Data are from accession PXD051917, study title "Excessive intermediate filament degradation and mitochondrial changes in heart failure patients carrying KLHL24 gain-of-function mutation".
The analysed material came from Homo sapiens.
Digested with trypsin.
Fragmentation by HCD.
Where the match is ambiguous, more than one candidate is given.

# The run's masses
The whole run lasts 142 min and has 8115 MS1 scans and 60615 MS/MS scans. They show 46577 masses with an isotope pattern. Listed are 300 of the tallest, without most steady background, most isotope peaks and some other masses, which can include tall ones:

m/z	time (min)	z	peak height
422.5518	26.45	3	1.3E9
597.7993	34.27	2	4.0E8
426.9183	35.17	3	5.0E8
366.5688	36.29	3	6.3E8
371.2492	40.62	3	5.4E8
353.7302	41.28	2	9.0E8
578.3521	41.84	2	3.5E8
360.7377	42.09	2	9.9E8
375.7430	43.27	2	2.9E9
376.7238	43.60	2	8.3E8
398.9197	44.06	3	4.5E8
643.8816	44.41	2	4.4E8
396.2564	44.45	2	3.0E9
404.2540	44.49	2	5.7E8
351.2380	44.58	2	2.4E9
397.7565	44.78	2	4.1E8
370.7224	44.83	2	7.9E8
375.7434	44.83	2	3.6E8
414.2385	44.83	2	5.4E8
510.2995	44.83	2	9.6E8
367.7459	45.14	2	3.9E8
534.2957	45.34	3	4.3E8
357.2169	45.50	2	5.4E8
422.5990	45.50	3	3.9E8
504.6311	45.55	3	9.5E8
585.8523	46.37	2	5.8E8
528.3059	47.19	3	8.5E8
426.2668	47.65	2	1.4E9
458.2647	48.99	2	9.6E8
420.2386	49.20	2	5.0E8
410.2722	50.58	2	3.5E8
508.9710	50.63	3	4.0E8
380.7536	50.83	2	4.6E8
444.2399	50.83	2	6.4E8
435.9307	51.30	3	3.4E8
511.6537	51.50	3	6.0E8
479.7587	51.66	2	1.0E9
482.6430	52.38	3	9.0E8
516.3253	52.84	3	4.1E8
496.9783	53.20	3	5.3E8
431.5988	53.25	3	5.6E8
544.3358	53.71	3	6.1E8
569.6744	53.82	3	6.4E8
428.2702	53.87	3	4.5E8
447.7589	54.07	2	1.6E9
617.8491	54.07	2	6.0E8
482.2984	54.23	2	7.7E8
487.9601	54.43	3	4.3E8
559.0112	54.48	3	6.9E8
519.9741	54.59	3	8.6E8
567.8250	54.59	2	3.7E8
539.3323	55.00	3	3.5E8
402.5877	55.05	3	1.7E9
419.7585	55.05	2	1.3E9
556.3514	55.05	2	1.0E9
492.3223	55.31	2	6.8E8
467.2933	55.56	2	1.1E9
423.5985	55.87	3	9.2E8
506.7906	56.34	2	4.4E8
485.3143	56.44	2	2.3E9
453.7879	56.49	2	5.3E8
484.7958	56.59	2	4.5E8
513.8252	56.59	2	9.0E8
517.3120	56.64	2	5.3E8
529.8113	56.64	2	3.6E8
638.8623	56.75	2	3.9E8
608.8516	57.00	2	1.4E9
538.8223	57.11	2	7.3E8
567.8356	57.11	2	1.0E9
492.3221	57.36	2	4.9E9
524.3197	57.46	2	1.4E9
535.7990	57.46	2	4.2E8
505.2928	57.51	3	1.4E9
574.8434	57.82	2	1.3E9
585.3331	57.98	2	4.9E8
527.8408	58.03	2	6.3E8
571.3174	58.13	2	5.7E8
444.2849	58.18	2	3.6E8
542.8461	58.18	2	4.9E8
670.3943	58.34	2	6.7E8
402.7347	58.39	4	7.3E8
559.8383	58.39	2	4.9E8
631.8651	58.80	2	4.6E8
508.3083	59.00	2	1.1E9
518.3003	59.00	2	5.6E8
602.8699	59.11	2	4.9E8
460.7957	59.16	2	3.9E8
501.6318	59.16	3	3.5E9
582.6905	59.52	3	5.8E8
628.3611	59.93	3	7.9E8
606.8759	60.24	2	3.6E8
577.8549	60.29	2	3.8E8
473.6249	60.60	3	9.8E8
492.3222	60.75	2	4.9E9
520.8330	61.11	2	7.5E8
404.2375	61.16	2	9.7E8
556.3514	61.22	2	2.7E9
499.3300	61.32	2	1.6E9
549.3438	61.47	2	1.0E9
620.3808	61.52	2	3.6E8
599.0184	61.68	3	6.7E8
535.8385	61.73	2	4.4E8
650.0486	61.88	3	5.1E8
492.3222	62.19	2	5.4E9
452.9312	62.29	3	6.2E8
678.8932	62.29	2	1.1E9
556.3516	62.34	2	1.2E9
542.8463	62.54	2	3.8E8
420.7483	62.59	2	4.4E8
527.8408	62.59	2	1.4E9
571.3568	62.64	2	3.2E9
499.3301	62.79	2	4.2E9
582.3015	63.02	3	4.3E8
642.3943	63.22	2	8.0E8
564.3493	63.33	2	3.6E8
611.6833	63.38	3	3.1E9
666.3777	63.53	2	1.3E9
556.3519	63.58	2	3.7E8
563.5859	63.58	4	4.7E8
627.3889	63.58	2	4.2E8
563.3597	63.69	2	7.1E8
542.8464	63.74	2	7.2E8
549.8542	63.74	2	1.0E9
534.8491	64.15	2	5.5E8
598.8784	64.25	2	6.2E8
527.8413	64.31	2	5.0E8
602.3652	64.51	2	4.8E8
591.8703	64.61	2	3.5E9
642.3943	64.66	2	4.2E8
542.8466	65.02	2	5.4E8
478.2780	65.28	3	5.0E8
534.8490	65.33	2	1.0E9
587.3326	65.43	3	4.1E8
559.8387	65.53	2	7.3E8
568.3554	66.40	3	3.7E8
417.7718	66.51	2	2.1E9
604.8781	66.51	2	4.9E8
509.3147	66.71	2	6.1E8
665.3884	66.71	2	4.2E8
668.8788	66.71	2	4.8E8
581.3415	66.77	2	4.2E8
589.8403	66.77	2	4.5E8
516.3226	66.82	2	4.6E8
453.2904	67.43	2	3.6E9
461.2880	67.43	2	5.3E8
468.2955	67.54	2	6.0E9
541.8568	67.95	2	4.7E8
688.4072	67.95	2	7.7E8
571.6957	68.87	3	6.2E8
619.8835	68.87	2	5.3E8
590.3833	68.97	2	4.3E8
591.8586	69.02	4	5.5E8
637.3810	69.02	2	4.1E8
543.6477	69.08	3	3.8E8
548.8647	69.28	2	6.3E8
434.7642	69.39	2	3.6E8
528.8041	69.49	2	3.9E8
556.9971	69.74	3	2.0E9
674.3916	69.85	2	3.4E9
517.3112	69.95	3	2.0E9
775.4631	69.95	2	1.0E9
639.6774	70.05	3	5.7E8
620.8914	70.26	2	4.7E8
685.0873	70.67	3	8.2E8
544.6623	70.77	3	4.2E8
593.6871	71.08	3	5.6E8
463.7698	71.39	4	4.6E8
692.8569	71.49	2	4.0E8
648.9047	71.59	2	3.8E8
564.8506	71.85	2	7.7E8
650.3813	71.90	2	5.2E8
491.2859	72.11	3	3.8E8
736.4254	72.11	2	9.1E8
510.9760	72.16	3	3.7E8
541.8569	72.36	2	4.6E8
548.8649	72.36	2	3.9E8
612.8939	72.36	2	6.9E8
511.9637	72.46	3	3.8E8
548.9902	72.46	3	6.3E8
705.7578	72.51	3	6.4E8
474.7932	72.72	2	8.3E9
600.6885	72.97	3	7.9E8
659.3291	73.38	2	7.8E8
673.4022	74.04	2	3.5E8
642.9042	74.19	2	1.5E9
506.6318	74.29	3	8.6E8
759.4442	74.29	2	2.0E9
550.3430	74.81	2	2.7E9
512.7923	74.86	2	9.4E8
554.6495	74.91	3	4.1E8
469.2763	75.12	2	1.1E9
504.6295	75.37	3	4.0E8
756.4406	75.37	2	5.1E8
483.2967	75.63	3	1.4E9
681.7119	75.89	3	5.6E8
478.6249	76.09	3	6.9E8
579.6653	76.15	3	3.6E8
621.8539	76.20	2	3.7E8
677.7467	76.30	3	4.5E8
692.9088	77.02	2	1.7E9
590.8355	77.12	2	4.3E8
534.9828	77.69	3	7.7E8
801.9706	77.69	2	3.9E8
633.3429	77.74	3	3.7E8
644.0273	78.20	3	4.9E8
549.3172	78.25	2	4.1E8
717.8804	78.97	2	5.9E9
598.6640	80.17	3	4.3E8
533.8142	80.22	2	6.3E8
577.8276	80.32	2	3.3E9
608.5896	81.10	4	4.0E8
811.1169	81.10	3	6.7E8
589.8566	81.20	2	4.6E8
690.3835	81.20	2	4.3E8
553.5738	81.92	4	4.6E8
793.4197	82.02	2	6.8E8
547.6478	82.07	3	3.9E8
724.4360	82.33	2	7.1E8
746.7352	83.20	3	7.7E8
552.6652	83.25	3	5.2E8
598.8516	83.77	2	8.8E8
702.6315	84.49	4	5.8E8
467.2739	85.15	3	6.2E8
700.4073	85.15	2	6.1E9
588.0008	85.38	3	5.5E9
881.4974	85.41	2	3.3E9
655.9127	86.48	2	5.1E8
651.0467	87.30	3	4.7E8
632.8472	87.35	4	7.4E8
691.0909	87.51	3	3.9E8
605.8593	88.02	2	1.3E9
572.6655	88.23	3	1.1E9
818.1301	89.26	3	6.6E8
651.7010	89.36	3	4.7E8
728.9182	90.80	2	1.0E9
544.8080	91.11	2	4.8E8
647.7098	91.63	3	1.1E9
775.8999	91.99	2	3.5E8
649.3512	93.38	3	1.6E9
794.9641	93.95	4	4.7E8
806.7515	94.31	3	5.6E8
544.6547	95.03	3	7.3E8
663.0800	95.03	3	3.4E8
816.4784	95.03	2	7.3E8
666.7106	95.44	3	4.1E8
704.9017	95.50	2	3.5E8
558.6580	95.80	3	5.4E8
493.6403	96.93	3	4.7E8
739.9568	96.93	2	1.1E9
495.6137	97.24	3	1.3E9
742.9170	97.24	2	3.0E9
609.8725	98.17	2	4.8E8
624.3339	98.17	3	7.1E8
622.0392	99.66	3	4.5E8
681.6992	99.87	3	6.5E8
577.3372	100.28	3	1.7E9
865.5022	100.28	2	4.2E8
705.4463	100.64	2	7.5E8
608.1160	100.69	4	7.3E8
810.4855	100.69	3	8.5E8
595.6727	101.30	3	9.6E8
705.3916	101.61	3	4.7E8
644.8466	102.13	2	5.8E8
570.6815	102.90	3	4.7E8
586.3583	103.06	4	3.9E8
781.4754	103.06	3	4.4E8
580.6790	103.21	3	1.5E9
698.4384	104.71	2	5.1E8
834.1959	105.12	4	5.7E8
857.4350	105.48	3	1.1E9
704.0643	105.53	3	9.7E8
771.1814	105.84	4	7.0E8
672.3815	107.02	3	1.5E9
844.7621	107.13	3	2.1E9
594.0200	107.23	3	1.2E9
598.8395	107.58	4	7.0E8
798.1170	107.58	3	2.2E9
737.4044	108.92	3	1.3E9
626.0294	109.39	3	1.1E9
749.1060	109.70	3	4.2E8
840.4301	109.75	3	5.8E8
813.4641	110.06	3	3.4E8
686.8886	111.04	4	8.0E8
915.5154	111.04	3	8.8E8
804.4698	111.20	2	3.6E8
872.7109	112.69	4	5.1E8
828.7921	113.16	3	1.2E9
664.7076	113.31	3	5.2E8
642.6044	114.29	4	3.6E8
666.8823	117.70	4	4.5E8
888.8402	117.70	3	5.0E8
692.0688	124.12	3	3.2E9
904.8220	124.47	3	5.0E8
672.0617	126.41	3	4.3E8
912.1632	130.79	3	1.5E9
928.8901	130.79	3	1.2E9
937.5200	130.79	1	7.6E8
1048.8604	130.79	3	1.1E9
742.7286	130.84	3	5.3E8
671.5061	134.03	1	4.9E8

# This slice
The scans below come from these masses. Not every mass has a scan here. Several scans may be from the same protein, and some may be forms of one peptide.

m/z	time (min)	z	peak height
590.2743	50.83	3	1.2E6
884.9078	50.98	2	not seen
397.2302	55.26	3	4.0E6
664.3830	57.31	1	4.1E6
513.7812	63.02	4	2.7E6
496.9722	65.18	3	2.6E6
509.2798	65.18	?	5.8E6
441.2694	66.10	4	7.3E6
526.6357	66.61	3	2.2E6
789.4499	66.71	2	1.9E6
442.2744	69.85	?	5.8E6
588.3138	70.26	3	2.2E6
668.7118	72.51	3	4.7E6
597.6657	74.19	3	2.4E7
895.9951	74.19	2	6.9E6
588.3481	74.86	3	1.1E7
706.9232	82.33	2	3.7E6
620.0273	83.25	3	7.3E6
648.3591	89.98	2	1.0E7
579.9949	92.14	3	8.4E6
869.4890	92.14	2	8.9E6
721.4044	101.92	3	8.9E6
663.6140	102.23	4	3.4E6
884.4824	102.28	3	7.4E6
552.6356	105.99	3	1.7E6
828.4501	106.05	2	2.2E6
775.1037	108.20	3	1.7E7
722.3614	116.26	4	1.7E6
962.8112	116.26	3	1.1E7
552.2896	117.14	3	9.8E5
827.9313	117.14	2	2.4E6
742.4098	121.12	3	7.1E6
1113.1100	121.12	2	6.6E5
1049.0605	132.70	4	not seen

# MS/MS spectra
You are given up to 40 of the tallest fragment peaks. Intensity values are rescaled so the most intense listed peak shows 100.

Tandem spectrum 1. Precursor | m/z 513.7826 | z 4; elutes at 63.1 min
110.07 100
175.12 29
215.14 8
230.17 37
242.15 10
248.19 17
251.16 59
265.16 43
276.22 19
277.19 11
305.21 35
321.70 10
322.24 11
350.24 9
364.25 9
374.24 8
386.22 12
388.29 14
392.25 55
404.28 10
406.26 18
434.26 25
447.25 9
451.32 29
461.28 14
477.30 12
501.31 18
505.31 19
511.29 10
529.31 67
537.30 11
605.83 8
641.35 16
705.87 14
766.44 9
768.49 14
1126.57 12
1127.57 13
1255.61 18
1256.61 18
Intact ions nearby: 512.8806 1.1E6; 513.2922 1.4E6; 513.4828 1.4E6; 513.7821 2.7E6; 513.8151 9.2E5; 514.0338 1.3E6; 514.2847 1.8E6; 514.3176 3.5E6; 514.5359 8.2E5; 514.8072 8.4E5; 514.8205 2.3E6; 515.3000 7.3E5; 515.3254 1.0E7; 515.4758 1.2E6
First choice: [TMTpro]-SHLEASSDQWK[TMTpro]R
Reliability: near certain, 99%
Source protein: Dystrophin (DMD, P11532)
Assignments: y1 +R (175.12), y4^2 +QWK[TMTpro] (461.28), y7^2 +SSD (605.83), y8^2 +A (641.35), y9^2 +E (705.87), b1 +[TMTpro]-S (392.25), b2 +H (529.31), b2^2 (265.16), b3^2 +L (321.70), b4^2 +E (386.22), b2-H2O (511.29), a1 (364.25), a2 (501.31), imm. H (110.07), tag ion (305.21)

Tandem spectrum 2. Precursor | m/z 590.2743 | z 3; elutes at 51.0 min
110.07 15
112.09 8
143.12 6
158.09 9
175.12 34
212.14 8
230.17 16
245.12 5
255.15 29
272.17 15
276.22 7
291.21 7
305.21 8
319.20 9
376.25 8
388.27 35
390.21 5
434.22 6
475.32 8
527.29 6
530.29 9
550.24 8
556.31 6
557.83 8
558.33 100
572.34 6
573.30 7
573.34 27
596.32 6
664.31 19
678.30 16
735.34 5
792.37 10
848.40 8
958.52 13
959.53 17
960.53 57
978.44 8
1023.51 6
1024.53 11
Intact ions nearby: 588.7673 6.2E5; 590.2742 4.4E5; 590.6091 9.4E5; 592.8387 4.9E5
First choice: [TMTpro]-DEDAGEGIQC[Carbamidomethyl]SQR
Reliability: near certain, 99%
Source protein: Endosomal/lysosomal proton channel TMEM175 (TMEM175, Q9BSA9)
Assignments: y1 +R (175.12), y3 +SQ (390.21), y4 +C[Carbamidomethyl] (550.24), y5 +Q (678.30), y7 +GI (848.40), b3 +[TMTpro]-DED (664.31), b4 +A (735.34), b5 +G (792.37), b7 +EG (978.44), y1-NH3 (158.09), imm. R-NH3 (112.09), tag ion (305.21)

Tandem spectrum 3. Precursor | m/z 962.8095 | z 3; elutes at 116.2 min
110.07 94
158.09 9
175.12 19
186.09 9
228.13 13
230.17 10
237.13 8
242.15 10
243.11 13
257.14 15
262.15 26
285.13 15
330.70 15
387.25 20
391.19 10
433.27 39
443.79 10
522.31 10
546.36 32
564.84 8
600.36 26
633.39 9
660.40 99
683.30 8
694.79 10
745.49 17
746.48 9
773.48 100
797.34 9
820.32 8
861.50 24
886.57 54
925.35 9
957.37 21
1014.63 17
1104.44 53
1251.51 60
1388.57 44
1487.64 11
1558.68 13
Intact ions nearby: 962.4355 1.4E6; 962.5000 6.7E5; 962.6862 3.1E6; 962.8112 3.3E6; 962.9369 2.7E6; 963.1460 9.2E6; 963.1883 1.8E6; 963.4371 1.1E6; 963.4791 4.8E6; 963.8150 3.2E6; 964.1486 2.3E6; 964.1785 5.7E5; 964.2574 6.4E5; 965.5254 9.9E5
First choice: [TMTpro]-QLNIIQNAEAVHFFC[Carbamidomethyl]NYEESR
Reliability: near certain, 99%
Source protein: 4-aminobutyrate aminotransferase, mitochondrial (ABAT, P80404)
Assignments: y1 +R (175.12), y2 +S (262.15), y3 +E (391.19), y5 +YE (683.30), y6 +N (797.34), y7 +C[Carbamidomethyl] (957.37), y8 +F (1104.44), y9 +F (1251.51), y10 +H (1388.57), y10^2 (694.79), y11 +V (1487.64), y12 +A (1558.68), b1 +[TMTpro]-Q (433.27), b2 +L (546.36), b3 +N (660.40), b4 +I (773.48), b5 +I (886.57), b6 +Q (1014.63), y1-NH3 (158.09), a4 (745.49), internal-NA (186.09), internal-LN (228.13), internal-VH (237.13), internal-IQ (242.15), internal-QN (243.11), internal-HF-CO (257.14), internal-HF (285.13), imm. H (110.07)

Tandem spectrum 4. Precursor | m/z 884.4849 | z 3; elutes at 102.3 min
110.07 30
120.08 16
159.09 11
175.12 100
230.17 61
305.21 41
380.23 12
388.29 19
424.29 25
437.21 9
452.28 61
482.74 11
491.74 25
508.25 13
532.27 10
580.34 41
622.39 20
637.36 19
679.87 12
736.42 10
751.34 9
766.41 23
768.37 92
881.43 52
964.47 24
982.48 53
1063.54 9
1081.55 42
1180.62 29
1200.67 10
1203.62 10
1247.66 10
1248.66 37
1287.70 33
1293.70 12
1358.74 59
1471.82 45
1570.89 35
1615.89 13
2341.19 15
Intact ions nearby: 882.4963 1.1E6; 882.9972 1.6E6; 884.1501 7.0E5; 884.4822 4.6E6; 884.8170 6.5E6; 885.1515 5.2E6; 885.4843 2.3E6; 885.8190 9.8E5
First choice: [TMTpro]-FQGEDTVVIASK[TMTpro]PYAFDR
Reliability: near certain, 99%
Source protein: Kinesin-1 heavy chain (KIF5B, P33176)
Assignments: y1 +R (175.12), y3 +FD (437.21), y4 +A (508.25), y6 +PY (768.37), y7 +K[TMTpro] (1200.67), y8 +S (1287.70), y9 +A (1358.74), y9^2 (679.87), y10 +I (1471.82), y10^2 (736.42), y11 +V (1570.89), b1 +[TMTpro]-F (452.28), b2 +Q (580.34), b3 +G (637.36), b4 +E (766.41), b5 +D (881.43), b6 +T (982.48), b7 +V (1081.55), b8 +V (1180.62), b9 +I (1293.70), y6-NH3 (751.34), b6-H2O (964.47), b7-H2O (1063.54), a1 (424.29), imm. F (120.08), tag ion (305.21)

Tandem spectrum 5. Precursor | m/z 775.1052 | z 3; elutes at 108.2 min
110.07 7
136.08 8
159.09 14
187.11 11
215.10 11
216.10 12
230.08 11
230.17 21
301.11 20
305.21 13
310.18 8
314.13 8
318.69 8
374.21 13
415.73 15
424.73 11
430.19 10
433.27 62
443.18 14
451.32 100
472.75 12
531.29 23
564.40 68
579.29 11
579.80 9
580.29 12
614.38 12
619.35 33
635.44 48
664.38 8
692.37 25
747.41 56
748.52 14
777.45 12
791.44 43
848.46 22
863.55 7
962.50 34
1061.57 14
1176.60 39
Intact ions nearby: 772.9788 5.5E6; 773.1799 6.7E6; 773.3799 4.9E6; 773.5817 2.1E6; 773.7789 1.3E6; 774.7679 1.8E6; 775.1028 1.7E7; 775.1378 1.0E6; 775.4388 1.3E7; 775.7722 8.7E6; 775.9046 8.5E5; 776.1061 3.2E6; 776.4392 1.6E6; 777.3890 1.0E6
First choice: [TMTpro]-QWQTNVDVANDLALK[TMTpro]
Reliability: near certain, 99%
Source protein: Dystrophin (DMD, P11532)
Assignments: y1 +K[TMTpro] (451.32), y2 +L (564.40), y3 +A (635.44), y4 +L (748.52), y5 +D (863.55), b1 +[TMTpro]-Q (433.27), b2 +W (619.35), b3 +Q (747.41), b4 +T (848.46), b5 +N (962.50), b6 +V (1061.57), b7 +D (1176.60), internal-VD-CO (187.11), internal-VD (215.10), internal-TN (216.10), internal-ND (230.08), internal-AND (301.11), internal-TNVD (430.19), imm. W (159.09), tag ion (305.21)

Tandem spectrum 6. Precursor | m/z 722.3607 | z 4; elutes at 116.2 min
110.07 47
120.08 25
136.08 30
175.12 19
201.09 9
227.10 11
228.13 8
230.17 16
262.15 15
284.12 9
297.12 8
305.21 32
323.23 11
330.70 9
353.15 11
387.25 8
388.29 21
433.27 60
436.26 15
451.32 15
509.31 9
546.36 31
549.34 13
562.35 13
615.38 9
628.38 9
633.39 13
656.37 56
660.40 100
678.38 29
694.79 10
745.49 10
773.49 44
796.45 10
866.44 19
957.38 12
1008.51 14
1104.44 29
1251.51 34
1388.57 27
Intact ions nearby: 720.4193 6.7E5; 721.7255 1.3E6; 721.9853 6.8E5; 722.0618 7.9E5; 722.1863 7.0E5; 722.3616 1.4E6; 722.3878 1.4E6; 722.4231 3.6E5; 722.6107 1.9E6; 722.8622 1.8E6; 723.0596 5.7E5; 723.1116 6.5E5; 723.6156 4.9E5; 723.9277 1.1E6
Same neutral mass as scan 3, at another charge and at about the same time. Recurring here: scan 3's b4, y1, y2, y7, y8, y9, y10 and y10^2.
First choice: [TMTpro]-QLNIIQNAEAVHFFC[Carbamidomethyl]NYEESR
Reliability: near certain, 99%
Source protein: 4-aminobutyrate aminotransferase, mitochondrial (ABAT, P80404)
Assignments: y1 +R (175.12), y2 +S (262.15), y7 (957.38), y8 +F (1104.44), y9 +F (1251.51), y10 +H (1388.57), y10^2 (694.79), b1 +[TMTpro]-Q (433.27), b2 +L (546.36), b3 +N (660.40), b4 +I (773.49), a4 (745.49), internal-AE (201.09), internal-LN (228.13), imm. H (110.07), imm. F (120.08), imm. Y (136.08), tag ion (305.21)

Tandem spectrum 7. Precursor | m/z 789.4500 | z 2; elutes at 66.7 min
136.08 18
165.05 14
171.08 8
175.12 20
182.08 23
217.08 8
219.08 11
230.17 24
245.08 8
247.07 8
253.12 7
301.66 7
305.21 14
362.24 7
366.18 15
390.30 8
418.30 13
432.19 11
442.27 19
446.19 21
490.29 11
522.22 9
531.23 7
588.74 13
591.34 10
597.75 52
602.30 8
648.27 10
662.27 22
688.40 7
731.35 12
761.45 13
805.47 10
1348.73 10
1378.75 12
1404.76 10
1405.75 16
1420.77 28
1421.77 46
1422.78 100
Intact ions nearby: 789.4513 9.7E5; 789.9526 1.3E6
First choice: [TMTpro]-GQTLTLTQQQR
Reliability: very likely, 90%
Source protein: Calcium-transporting ATPase type 2C member 1 (ATP2C1, P98194)
Assignments: y1 +R (175.12), b1 +[TMTpro]-G (362.24), b2 +Q (490.29), b3 +T (591.34), b5 +LT (805.47), tag ion (305.21)

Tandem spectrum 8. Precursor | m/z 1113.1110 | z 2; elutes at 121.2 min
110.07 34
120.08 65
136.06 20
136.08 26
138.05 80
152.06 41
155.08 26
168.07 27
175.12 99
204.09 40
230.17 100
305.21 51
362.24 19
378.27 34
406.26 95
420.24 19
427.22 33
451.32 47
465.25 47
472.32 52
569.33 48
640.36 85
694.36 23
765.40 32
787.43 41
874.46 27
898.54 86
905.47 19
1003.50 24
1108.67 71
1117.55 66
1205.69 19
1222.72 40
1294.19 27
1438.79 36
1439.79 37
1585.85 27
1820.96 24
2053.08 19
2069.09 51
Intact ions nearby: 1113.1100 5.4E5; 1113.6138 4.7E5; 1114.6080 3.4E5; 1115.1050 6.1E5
First choice: [TMTpro]-TYAFSENPLPTVEIAIR
Reliability: near certain, 99%
Source protein: SWI/SNF-related matrix-associated actin-dependent regulator of chromatin subfamily B member 1 (SMARCB1, Q12824)
Assignments: y1 +R (175.12), y4 +IAI (472.32), y8 (898.54), y10 +PL (1108.67), y11 +N (1222.72), y13 +SE (1438.79), y14 +F (1585.85), b1 +[TMTpro]-T (406.26), b2 +Y (569.33), b3 +A (640.36), b4 +F (787.43), b5 +S (874.46), b6 +E (1003.50), b7 +N (1117.55), y11-NH3 (1205.69), a1 (378.27), internal-PTVE (427.22), imm. F (120.08), imm. Y (136.08), tag ion (305.21), y13 isotope (1439.79)

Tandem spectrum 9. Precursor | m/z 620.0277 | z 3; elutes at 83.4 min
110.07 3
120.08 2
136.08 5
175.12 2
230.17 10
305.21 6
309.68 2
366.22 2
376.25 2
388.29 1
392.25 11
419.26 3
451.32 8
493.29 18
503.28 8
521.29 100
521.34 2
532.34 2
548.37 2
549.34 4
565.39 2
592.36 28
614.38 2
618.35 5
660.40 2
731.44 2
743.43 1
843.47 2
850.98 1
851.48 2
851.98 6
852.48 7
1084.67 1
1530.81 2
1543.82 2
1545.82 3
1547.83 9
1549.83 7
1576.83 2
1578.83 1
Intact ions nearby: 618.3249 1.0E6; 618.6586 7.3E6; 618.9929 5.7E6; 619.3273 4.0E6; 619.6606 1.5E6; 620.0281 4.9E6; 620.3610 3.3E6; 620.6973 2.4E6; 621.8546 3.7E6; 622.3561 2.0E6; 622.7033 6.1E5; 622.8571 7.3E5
First choice: [TMTpro]-NLQAEYDRLK[TMTpro]
Reliability: very likely, 90%
Source protein: Dystrophin (DMD, P11532)
Assignments: y1 +K[TMTpro] (451.32), b1 +[TMTpro]-N (419.26), b2 +L (532.34), b3 +Q (660.40), b4 +A (731.44), imm. Y (136.08), tag ion (305.21)

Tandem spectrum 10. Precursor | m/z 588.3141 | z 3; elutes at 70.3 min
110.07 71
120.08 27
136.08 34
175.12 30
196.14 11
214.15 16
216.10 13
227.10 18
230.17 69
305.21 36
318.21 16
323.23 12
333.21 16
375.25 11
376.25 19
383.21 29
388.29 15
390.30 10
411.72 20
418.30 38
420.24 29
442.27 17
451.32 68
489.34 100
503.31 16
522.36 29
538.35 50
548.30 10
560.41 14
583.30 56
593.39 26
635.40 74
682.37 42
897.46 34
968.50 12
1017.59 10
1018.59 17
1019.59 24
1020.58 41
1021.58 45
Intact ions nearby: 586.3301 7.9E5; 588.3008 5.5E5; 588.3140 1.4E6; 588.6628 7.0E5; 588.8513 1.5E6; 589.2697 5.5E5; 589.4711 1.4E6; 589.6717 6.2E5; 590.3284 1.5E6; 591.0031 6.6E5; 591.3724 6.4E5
First choice: [TMTpro]-DYVTGGAC[Carbamidomethyl]PSK[TMTpro]
Reliability: near certain, 99%
Source protein: Retinol dehydrogenase 13 (RDH13, Q8NBN7)
Assignments: y1 +K[TMTpro] (451.32), y2 +S (538.35), y3 +P (635.40), y3^2 (318.21), b1 +[TMTpro]-D (420.24), b2 +Y (583.30), b3 +V (682.37), b6 +TGG (897.46), b7 +A (968.50), internal-TGG (216.10), imm. Y (136.08), tag ion (305.21)

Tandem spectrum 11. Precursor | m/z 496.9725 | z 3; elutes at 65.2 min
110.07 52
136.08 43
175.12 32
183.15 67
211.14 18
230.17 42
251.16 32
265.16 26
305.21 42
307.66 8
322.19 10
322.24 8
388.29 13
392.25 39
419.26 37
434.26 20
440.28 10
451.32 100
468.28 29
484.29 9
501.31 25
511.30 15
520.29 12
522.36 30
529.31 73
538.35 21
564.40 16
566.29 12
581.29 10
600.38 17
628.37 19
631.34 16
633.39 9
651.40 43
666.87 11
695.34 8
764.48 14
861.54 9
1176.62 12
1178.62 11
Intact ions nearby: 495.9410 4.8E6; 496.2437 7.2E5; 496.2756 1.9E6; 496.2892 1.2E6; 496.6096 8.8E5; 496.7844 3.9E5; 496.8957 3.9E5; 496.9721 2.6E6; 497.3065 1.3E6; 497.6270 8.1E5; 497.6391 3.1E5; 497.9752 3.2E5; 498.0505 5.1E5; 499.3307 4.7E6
First choice: [TMTpro]-SHVPIEAK[TMTpro]
Reliability: near certain, 99%
Source protein: Protein mono-ADP-ribosyltransferase PARP4 (PARP4, Q9UKK3)
Assignments: y1 +K[TMTpro] (451.32), y2 +A (522.36), y3 +E (651.40), y4 +I (764.48), y5 +P (861.54), b1 +[TMTpro]-S (392.25), b2 +H (529.31), b2^2 (265.16), b3 +V (628.37), y3-H2O (633.39), b2-H2O (511.30), a2 (501.31), a3 (600.38), internal-PI-CO (183.15), internal-PI (211.14), imm. H (110.07), tag ion (305.21)

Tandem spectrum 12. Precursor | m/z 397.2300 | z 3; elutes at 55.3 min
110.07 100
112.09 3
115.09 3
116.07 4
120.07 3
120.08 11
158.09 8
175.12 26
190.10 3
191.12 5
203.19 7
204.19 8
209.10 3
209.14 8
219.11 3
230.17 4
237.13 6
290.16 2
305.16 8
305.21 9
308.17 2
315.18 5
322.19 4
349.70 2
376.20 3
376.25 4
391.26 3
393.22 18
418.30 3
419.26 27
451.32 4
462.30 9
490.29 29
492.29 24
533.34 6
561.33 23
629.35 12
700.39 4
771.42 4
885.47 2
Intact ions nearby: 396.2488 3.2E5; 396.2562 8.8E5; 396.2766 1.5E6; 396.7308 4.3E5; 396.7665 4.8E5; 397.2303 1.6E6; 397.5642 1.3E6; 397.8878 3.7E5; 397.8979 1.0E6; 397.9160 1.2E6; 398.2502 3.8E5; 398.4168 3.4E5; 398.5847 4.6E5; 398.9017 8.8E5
First choice: [TMTpro]-NAAHVAFR
Reliability: near certain, 99%
Source protein: Pyridine nucleotide-disulfide oxidoreductase domain-containing protein 2 (PYROXD2, Q8N2H3)
Assignments: y1 +R (175.12), y2 +F (322.19), y3 +A (393.22), y4 +V (492.29), y5 +H (629.35), y5^2 (315.18), y6 +A (700.39), y7 +A (771.42), b1 +[TMTpro]-N (419.26), b2 +A (490.29), b3 +A (561.33), b4^2 +H (349.70), y1-NH3 (158.09), y2-NH3 (305.16), y3-NH3 (376.20), a1 (391.26), a2 (462.30), a3 (533.34), internal-AF-CO (191.12), internal-AH (209.10), internal-HV-CO (209.14), internal-AF (219.11), internal-HV (237.13), internal-AHV (308.17), imm. H (110.07), imm. R-NH3 (112.09), imm. F (120.08), tag ion (305.21)

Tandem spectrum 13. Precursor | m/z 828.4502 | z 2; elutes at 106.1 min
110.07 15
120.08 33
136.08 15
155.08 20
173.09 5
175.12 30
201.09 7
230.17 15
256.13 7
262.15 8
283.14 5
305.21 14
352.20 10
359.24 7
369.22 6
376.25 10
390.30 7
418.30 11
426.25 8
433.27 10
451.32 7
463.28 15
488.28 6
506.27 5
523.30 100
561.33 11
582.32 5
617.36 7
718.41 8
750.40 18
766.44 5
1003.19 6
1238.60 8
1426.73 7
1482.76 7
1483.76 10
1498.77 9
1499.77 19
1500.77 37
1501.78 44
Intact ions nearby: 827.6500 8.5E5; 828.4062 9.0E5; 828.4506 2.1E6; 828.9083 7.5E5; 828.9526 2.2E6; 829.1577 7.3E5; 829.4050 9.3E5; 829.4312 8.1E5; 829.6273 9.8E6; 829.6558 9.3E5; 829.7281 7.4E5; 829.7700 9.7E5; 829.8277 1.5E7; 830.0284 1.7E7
First choice: [TMTpro]-LGSFSTAAEELAR
Reliability: very likely, 90%
Source protein: Disabled homolog 2-interacting protein (DAB2IP, Q5VWQ8)
Assignments: y1 +R (175.12), y3 +LA (359.24), y4 +E (488.28), y12 (1238.60), b1 +[TMTpro]-L (418.30), a1 (390.30), imm. F (120.08), tag ion (305.21)

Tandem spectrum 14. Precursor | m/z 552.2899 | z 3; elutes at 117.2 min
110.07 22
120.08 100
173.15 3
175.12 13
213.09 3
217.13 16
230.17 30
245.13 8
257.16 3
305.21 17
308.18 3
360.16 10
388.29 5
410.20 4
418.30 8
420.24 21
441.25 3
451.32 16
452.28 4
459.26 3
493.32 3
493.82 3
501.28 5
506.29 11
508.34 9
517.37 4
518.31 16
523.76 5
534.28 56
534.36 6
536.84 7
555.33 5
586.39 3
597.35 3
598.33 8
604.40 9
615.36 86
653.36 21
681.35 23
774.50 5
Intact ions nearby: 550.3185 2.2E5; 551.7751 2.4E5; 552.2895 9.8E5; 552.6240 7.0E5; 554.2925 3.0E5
First choice: [TMTpro]-DNFPFDPPFVR
Reliability: near certain, 99%
Source protein: Ubiquitin-conjugating enzyme E2 Q1 (UBE2Q1, Q7Z7E8) (or a close relative)
Assignments: y1 +R (175.12), y4 +PFV (518.31), y5 +P (615.36), y5^2 (308.18), b1 +[TMTpro]-D (420.24), b2 +N (534.28), b3 +F (681.35), y2-NH3 (257.16), y4-NH3 (501.28), y5-NH3 (598.33), a2 (506.29), a3 (653.36), internal-DP (213.09), internal-FP-CO (217.13), internal-FP (245.13), internal-PFD (360.16), internal-PPFV (441.25), imm. F (120.08), tag ion (305.21)

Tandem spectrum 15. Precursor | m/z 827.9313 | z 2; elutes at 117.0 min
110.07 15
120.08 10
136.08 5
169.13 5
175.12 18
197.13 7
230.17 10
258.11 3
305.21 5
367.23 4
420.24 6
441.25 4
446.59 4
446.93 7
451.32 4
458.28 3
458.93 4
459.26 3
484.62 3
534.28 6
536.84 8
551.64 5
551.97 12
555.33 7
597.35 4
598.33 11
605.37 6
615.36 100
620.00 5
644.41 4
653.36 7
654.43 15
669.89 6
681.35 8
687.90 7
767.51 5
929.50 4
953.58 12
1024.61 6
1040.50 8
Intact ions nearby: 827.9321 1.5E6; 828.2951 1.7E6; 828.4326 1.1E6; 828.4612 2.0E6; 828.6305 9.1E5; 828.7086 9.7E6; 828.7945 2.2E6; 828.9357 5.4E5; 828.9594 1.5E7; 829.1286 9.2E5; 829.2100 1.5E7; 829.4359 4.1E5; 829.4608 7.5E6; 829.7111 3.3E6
Same neutral mass as scan 14, at another charge and at about the same time. The peaks in common include that scan's b1, b2, b3, y1 and y5.
First choice: [TMTpro]-DNFPFDPPFVR
Reliability: near certain, 98%
Source protein: Ubiquitin-conjugating enzyme E2 Q1 (UBE2Q1, Q7Z7E8) (or a close relative)
Assignments: y1 +R (175.12), y5 (615.36), b1 +[TMTpro]-D (420.24), b2 +N (534.28), b3 +F (681.35), b6 +PFD (1040.50), y5-NH3 (598.33), a3 (653.36), internal-PPFV (441.25), imm. F (120.08), tag ion (305.21)
Likely interfering peptide: [TMTpro]-K[TMTpro]TFSHELSDFGLESTAGEIPVVAIR (4+), giving y6 (654.43), y7 (767.51), y9 (953.58), y10 (1024.61)

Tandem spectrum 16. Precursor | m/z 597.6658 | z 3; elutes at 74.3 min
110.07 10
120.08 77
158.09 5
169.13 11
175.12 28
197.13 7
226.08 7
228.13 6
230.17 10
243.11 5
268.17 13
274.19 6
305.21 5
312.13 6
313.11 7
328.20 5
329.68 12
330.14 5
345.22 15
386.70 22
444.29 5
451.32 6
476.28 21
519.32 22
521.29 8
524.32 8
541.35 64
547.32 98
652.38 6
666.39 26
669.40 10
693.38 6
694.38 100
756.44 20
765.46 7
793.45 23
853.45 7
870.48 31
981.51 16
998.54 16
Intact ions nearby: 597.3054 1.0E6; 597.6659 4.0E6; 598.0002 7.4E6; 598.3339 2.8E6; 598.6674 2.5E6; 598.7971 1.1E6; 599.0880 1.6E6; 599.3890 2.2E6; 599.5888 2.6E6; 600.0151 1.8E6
First choice: [TMTpro]-GGGAFVQNSQPVAVR
Reliability: near certain, 99%
Source protein: Kinesin-1 heavy chain (KIF5B, P33176)
Assignments: y1 +R (175.12), y2 +V (274.19), y3 +A (345.22), y4 +V (444.29), y5 +P (541.35), y6 +Q (669.40), y7 +S (756.44), y8 +N (870.48), y9 +Q (998.54), b3 +[TMTpro]-GGG (476.28), b4 +A (547.32), b5 +F (694.38), b6 +V (793.45), y1-NH3 (158.09), y3-NH3 (328.20), y5-NH3 (524.32), y6-NH3 (652.38), y8-NH3 (853.45), y9-NH3 (981.51), a4 (519.32), a5 (666.39), a6 (765.46), internal-PV-CO (169.13), internal-PV (197.13), internal-VQ (228.13), internal-QN (243.11), internal-PVA (268.17), internal-QNS-H2O (312.13), internal-QNS (330.14), imm. F (120.08), tag ion (305.21)

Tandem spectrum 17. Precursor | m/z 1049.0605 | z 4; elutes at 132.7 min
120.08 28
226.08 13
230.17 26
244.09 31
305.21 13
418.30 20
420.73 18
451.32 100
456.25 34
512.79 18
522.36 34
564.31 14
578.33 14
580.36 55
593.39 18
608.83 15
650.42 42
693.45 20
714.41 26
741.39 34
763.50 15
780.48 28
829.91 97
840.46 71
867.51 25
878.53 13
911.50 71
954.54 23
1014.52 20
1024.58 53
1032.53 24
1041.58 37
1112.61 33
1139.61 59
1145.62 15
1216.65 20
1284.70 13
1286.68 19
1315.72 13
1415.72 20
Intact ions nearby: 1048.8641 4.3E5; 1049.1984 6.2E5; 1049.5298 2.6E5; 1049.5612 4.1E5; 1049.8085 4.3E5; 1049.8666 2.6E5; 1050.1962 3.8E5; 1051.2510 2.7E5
First choice: [TMTpro]-YFVSSGSIAVNADSSVQLLAEEAVTLDMLDLGAAK[TMTpro]
Reliability: very likely, 90%
Source protein: ATP synthase F(1) complex subunit delta, mitochondrial (ATP5F1D, P30049)
Assignments: y1 +K[TMTpro] (451.32), y2 +A (522.36), y3 +A (593.39), y4 +G (650.42), y5 +L (763.50), y6 +D (878.53), b3 +[TMTpro]-YFV (714.41), b7 (1032.53), b8 +I (1145.62), b9 +A (1216.65), b10 +V (1315.72), b7-H2O (1014.52), imm. F (120.08), tag ion (305.21)

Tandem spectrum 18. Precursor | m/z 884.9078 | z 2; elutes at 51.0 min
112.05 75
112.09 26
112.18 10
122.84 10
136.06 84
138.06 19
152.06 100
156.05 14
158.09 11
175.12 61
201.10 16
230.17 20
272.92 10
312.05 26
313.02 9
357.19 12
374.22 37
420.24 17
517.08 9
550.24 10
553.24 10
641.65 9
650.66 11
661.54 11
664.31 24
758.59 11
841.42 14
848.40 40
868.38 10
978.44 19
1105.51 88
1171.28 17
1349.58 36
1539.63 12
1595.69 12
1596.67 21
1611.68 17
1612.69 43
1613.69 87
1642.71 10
The same neutral mass as scan 2, at another charge and at about the same time. Recurring here: scan 2's b3, b7, y1, y4 and y7.
First choice: [TMTpro]-DEDAGEGIQC[Carbamidomethyl]SQR
Reliability: near certain, 99%
Source protein: Endosomal/lysosomal proton channel TMEM175 (TMEM175, Q9BSA9)
Assignments: y1 +R (175.12), y4 +C[Carbamidomethyl]SQ (550.24), y7 +GIQ (848.40), y10 +AGE (1105.51), y12 +ED (1349.58), b1 +[TMTpro]-D (420.24), b3 +ED (664.31), b7 (978.44), y1-NH3 (158.09), imm. R-NH3 (112.09)

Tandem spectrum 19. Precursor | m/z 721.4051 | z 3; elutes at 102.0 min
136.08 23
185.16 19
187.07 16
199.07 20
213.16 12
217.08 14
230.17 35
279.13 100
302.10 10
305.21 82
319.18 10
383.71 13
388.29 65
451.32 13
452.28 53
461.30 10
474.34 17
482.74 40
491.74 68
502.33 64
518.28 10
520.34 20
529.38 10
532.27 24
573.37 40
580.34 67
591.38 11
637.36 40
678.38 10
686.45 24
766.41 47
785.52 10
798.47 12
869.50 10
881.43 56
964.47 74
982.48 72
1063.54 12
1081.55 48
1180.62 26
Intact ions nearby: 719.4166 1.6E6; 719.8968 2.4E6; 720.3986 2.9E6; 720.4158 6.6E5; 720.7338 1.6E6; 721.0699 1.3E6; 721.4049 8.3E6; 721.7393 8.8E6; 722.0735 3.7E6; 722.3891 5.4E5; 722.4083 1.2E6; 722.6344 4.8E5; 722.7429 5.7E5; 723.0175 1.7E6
Compared with scan 4, this peptide measures about 489.24 Da lighter. Recurring here: scan 4's b1, b2, b3, b4, b5, b6, b7 and b8. Shifted by that mass: scan 4's y6 to 279.13 (y2 here), y8 to 798.47 (y4 here), y9 to 869.50 (y5 here).
First choice: [TMTpro]-FQGEDTVVIASK[TMTpro]PY
Reliability: near certain, 99%
Source protein: Kinesin-1 heavy chain (KIF5B, P33176)
Assignments: y2 +PY (279.13), y4 +SK[TMTpro] (798.47), y5 +A (869.50), b1 +[TMTpro]-F (452.28), b2 +Q (580.34), b3 +G (637.36), b4 +E (766.41), b5 +D (881.43), b6 +T (982.48), b7 +V (1081.55), b8 +V (1180.62), b6-H2O (964.47), b7-H2O (1063.54), internal-VI-CO (185.16), internal-GE (187.07), internal-DT-H2O (199.07), internal-VI (213.16), internal-DT (217.08), internal-GED (302.10), internal-SK[TMTpro]-H2O (502.33), internal-SK[TMTpro] (520.34), internal-ASK[TMTpro]-H2O (573.37), internal-ASK[TMTpro] (591.38), imm. Y (136.08), tag ion (305.21)

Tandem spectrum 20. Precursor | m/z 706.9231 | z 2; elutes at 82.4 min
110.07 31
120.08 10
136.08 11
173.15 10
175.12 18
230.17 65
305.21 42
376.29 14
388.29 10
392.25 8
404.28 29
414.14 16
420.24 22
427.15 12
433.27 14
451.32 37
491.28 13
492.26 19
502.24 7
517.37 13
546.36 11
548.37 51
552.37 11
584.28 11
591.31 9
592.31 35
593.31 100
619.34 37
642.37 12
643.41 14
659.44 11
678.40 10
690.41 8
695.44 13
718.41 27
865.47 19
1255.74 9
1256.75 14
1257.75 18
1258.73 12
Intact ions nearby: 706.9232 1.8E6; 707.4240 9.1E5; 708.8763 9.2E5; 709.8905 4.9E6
First choice: [TMTpro]-DAQVFPK[TMTpro]
Reliability: near certain, 99%
Source protein: Pyridine nucleotide-disulfide oxidoreductase domain-containing protein 2 (PYROXD2, Q8N2H3)
Assignments: y1 +K[TMTpro] (451.32), y2 +P (548.37), y3 +F (695.44), b1 +[TMTpro]-D (420.24), b2 +A (491.28), b3 +Q (619.34), b4 +V (718.41), b5 +F (865.47), a1 (392.25), a4 (690.41), imm. F (120.08), tag ion (305.21)

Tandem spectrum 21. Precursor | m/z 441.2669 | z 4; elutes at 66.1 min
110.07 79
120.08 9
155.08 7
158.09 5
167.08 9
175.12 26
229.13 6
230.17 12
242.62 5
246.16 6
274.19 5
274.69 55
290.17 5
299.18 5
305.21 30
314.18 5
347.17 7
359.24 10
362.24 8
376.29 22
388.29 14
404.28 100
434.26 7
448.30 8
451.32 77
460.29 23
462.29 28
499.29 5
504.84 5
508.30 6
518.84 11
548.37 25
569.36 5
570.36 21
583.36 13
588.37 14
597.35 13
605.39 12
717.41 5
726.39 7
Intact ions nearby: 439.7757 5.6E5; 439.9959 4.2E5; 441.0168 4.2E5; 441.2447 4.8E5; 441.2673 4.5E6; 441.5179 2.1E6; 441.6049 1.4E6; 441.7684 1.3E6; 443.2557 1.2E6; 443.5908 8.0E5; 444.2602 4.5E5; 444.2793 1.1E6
First choice: [TMTpro]-EGK[TMTpro]LEHTLAR
Reliability: near certain, 99%
Source protein: Calcium-transporting ATPase type 2C member 1 (ATP2C1, P98194)
Assignments: y1 +R (175.12), y2 +A (246.16), y3 +L (359.24), y4 +T (460.29), y5 +H (597.35), y5^2 (299.18), y6 +E (726.39), b1 +[TMTpro]-E (434.26), b3^2 +GK[TMTpro] (462.29), b4^2 +L (518.84), b5^2 +E (583.36), y1-NH3 (158.09), y2-NH3 (229.13), y5-H2O^2 (290.17), imm. H (110.07), tag ion (305.21)

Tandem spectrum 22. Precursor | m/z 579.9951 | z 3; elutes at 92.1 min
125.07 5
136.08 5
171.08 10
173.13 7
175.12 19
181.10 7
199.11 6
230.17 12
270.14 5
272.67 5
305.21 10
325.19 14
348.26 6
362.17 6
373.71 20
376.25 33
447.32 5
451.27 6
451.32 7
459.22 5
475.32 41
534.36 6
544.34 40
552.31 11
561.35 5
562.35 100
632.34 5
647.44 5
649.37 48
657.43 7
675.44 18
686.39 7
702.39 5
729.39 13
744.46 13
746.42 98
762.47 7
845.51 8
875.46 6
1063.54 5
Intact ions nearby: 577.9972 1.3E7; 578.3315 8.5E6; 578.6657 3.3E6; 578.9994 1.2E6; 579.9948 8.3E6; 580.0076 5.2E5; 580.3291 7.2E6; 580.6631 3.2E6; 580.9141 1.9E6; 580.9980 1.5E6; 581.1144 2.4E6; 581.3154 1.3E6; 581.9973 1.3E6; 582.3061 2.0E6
First choice: [TMTpro]-AVSISTEPPTYLR
Reliability: near certain, 99%
Source protein: SWI/SNF-related matrix-associated actin-dependent regulator of chromatin subfamily B member 1 (SMARCB1, Q12824)
Assignments: y1 +R (175.12), y3 +YL (451.27), y4 +T (552.31), y5 +P (649.37), y5^2 (325.19), y6 +P (746.42), y6^2 (373.71), y7 +E (875.46), y9 +ST (1063.54), y11^2 +SI (632.34), b1 +[TMTpro]-A (376.25), b2 +V (475.32), b3 +S (562.35), b4 +I (675.44), b5 +S (762.47), y6-NH3 (729.39), b3-H2O (544.34), b4-H2O (657.43), b5-H2O (744.46), b6-H2O (845.51), a1 (348.26), a2 (447.32), a3 (534.36), a4 (647.44), internal-PT-H2O (181.10), internal-PT (199.11), internal-PTY (362.17), internal-PPTY (459.22), imm. Y (136.08), tag ion (305.21)

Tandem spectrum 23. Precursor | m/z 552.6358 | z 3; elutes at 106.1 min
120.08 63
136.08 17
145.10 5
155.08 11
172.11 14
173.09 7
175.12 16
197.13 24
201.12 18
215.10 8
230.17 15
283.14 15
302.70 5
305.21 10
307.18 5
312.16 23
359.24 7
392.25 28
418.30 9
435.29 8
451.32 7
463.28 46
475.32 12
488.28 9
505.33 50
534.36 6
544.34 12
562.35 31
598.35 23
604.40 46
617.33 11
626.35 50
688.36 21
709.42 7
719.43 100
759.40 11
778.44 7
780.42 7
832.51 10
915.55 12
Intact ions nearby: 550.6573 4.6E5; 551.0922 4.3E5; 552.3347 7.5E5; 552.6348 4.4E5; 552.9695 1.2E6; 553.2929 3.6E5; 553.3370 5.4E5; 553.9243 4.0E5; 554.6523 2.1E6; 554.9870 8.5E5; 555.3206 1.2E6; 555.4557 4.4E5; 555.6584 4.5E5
The same neutral mass as scan 13, in a different charge state and at about the same time. The peaks in common include scan 13's b1, y1, y3 and y4.
First choice: [TMTpro]-LGSFSTAAEELAR
Reliability: near certain, 99%
Source protein: Disabled homolog 2-interacting protein (DAB2IP, Q5VWQ8)
Assignments: y1 +R (175.12), y3 +LA (359.24), y4 +E (488.28), y5 +E (617.33), y6 +A (688.36), y7 +A (759.40), b1 +[TMTpro]-L (418.30), b2 +G (475.32), b3 +S (562.35), b4 +F (709.42), b3-H2O (544.34), b5-H2O (778.44), a3 (534.36), imm. F (120.08), tag ion (305.21)

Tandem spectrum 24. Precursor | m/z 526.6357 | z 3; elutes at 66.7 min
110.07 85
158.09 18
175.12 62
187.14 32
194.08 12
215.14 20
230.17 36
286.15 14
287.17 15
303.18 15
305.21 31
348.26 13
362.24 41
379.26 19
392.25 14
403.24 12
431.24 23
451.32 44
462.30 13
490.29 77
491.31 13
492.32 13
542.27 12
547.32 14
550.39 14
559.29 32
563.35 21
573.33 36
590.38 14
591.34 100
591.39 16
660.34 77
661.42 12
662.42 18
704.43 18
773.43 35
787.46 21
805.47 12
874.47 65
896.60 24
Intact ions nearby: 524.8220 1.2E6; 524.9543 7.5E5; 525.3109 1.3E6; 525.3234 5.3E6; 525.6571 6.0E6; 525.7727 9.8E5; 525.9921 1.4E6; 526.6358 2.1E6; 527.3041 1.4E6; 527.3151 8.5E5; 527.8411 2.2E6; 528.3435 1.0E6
The same neutral mass as scan 7, at another charge and at about the same time. Recurring here: that scan's b1, b2, b3, b5 and y1.
First choice: [TMTpro]-GQTLTLTQQQR
Reliability: near certain, 99%
Source protein: Calcium-transporting ATPase type 2C member 1 (ATP2C1, P98194)
Assignments: y1 +R (175.12), y2 +Q (303.18), y3 +Q (431.24), y4 +Q (559.29), y5 +T (660.34), y6 +L (773.43), y7 +T (874.47), b1 +[TMTpro]-G (362.24), b2 +Q (490.29), b3 +T (591.34), b4 +L (704.43), b5 +T (805.47), y1-NH3 (158.09), y2-NH3 (286.15), y4-NH3 (542.27), b3-H2O (573.33), b5-H2O (787.46), a2 (462.30), a3 (563.35), internal-TL-CO (187.14), internal-TL (215.14), tag ion (305.21)

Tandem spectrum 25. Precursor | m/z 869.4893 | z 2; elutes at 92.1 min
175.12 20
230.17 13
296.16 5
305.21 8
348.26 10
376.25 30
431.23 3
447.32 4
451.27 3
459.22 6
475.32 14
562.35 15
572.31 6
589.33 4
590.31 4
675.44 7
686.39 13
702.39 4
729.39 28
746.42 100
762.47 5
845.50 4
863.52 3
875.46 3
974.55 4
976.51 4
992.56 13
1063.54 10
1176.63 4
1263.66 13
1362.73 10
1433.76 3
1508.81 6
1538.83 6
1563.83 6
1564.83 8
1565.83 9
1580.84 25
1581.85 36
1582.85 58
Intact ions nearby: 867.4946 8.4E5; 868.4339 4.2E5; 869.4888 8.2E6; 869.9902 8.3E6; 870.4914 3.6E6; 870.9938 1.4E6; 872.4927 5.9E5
Same neutral mass as scan 22, in a different charge state and at about the same time. The peaks in common include that scan's b3, b4, b5, y1, y3, y6, y7 and y9.
First choice: [TMTpro]-AVSISTEPPTYLR
Reliability: near certain, 99%
Source protein: SWI/SNF-related matrix-associated actin-dependent regulator of chromatin subfamily B member 1 (SMARCB1, Q12824)
Assignments: y1 +R (175.12), y3 +YL (451.27), y6 +PPT (746.42), y7 +E (875.46), y8 +T (976.51), y9 +S (1063.54), y10 +I (1176.63), y11 +S (1263.66), y12 +V (1362.73), b1 +[TMTpro]-A (376.25), b2 +V (475.32), b3 +S (562.35), b4 +I (675.44), b5 +S (762.47), b6 +T (863.52), b7 +E (992.56), y6-NH3 (729.39), b6-H2O (845.50), b7-H2O (974.55), a1 (348.26), a2 (447.32), internal-PPT (296.16), internal-PPTY (459.22), internal-PPTYL (572.31), tag ion (305.21)

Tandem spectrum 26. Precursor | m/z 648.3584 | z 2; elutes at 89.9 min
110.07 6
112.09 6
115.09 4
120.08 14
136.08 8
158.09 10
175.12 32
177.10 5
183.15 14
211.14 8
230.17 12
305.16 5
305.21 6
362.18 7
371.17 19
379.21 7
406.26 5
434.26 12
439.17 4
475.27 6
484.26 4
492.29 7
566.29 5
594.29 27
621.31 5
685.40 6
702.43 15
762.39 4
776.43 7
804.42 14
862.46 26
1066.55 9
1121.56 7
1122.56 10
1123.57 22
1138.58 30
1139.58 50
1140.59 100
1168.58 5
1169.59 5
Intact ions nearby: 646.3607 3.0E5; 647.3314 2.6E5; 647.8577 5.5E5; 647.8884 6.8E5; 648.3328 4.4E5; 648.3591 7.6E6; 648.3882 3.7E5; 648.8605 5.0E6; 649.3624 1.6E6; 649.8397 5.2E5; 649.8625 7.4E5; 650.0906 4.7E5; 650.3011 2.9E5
First choice: [TMTpro]-EC[Carbamidomethyl]PIIGFR
Reliability: near certain, 99%
Source protein: Dystrophin (DMD, P11532)
Assignments: y1 +R (175.12), y3 +GF (379.21), y4 +I (492.29), y6 +PI (702.43), y7 +C[Carbamidomethyl] (862.46), b1 +[TMTpro]-E (434.26), b2 +C[Carbamidomethyl] (594.29), b4 +PI (804.42), y1-NH3 (158.09), y2-NH3 (305.16), y3-NH3 (362.18), y4-NH3 (475.27), y6-NH3 (685.40), a1 (406.26), a2 (566.29), a4 (776.43), internal-C[Carbamidomethyl]PI (371.17), internal-C[Carbamidomethyl]PII (484.26), imm. R-NH3 (112.09), imm. F (120.08), tag ion (305.21)

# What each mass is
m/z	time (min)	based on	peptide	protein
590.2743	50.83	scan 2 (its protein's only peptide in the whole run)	[TMTpro]-DEDAGEGIQC[Carbamidomethyl]SQR	TMEM175 (rests on one peptide)
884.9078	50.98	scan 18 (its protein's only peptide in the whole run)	[TMTpro]-DEDAGEGIQC[Carbamidomethyl]SQR	TMEM175 (rests on one peptide)
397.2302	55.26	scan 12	[TMTpro]-NAAHVAFR	PYROXD2
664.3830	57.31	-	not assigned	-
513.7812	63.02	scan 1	[TMTpro]-SHLEASSDQWK[TMTpro]R	DMD
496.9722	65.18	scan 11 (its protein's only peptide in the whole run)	[TMTpro]-SHVPIEAK[TMTpro]	PARP4 (rests on one peptide)
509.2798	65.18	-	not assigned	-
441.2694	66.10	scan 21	[TMTpro]-EGK[TMTpro]LEHTLAR	ATP2C1
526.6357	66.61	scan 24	[TMTpro]-GQTLTLTQQQR	ATP2C1
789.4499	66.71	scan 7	[TMTpro]-GQTLTLTQQQR	ATP2C1
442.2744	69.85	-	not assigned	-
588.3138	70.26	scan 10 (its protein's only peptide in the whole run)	[TMTpro]-DYVTGGAC[Carbamidomethyl]PSK[TMTpro]	RDH13 (rests on one peptide)
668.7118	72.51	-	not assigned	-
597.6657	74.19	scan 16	[TMTpro]-GGGAFVQNSQPVAVR	KIF5B
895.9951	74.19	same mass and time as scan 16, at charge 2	[TMTpro]-GGGAFVQNSQPVAVR	KIF5B
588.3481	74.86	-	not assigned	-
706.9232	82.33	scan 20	[TMTpro]-DAQVFPK[TMTpro]	PYROXD2
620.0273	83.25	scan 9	[TMTpro]-NLQAEYDRLK[TMTpro]	DMD
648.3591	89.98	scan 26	[TMTpro]-EC[Carbamidomethyl]PIIGFR	DMD
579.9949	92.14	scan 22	[TMTpro]-AVSISTEPPTYLR	SMARCB1
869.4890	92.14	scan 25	[TMTpro]-AVSISTEPPTYLR	SMARCB1
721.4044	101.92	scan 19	[TMTpro]-FQGEDTVVIASK[TMTpro]PY	KIF5B
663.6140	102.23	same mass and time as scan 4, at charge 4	[TMTpro]-FQGEDTVVIASK[TMTpro]PYAFDR	KIF5B
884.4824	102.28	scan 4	[TMTpro]-FQGEDTVVIASK[TMTpro]PYAFDR	KIF5B
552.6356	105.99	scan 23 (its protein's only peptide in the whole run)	[TMTpro]-LGSFSTAAEELAR	DAB2IP (rests on one peptide)
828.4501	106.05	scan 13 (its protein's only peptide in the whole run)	[TMTpro]-LGSFSTAAEELAR	DAB2IP (rests on one peptide)
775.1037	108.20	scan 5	[TMTpro]-QWQTNVDVANDLALK[TMTpro]	DMD
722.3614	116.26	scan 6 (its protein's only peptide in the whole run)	[TMTpro]-QLNIIQNAEAVHFFC[Carbamidomethyl]NYEESR	ABAT (rests on one peptide)
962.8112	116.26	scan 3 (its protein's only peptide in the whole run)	[TMTpro]-QLNIIQNAEAVHFFC[Carbamidomethyl]NYEESR	ABAT (rests on one peptide)
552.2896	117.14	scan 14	[TMTpro]-DNFPFDPPFVR	UBE2Q1 (or a close relative)
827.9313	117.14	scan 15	[TMTpro]-DNFPFDPPFVR	UBE2Q1 (or a close relative)
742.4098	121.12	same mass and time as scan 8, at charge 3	[TMTpro]-TYAFSENPLPTVEIAIR	SMARCB1
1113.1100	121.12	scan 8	[TMTpro]-TYAFSENPLPTVEIAIR	SMARCB1
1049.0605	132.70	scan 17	[TMTpro]-YFVSSGSIAVNADSSVQLLAEEAVTLDMLDLGAAK[TMTpro]	ATP5F1D

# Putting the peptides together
- Scans 1, 5, 9 and 26: 4 peptides of Dystrophin (DMD, P11532). These scans cover residues 2632-2646, 2798-2809, 3318-3325 and 3519-3528 of its 3685 residues.
- Scans 4, 16 and 19: 3 peptides of Kinesin-1 heavy chain (KIF5B, P33176). These scans cover residues 33-50 and 942-956 of its 963 residues.
- Scans 7, 21 and 24: 2 peptides of Calcium-transporting ATPase type 2C member 1 (ATP2C1, P98194). These scans cover residues 144-153 and 497-507 of its 919 residues.
- Scans 8, 22 and 25: 2 peptides of SWI/SNF-related matrix-associated actin-dependent regulator of chromatin subfamily B member 1 (SMARCB1, Q12824). These scans cover residues 109-121 and 325-341 of its 385 residues.
- Scans 12 and 20: 2 peptides of Pyridine nucleotide-disulfide oxidoreductase domain-containing protein 2 (PYROXD2, Q8N2H3). These scans cover residues 155-161 and 569-576 of its 581 residues.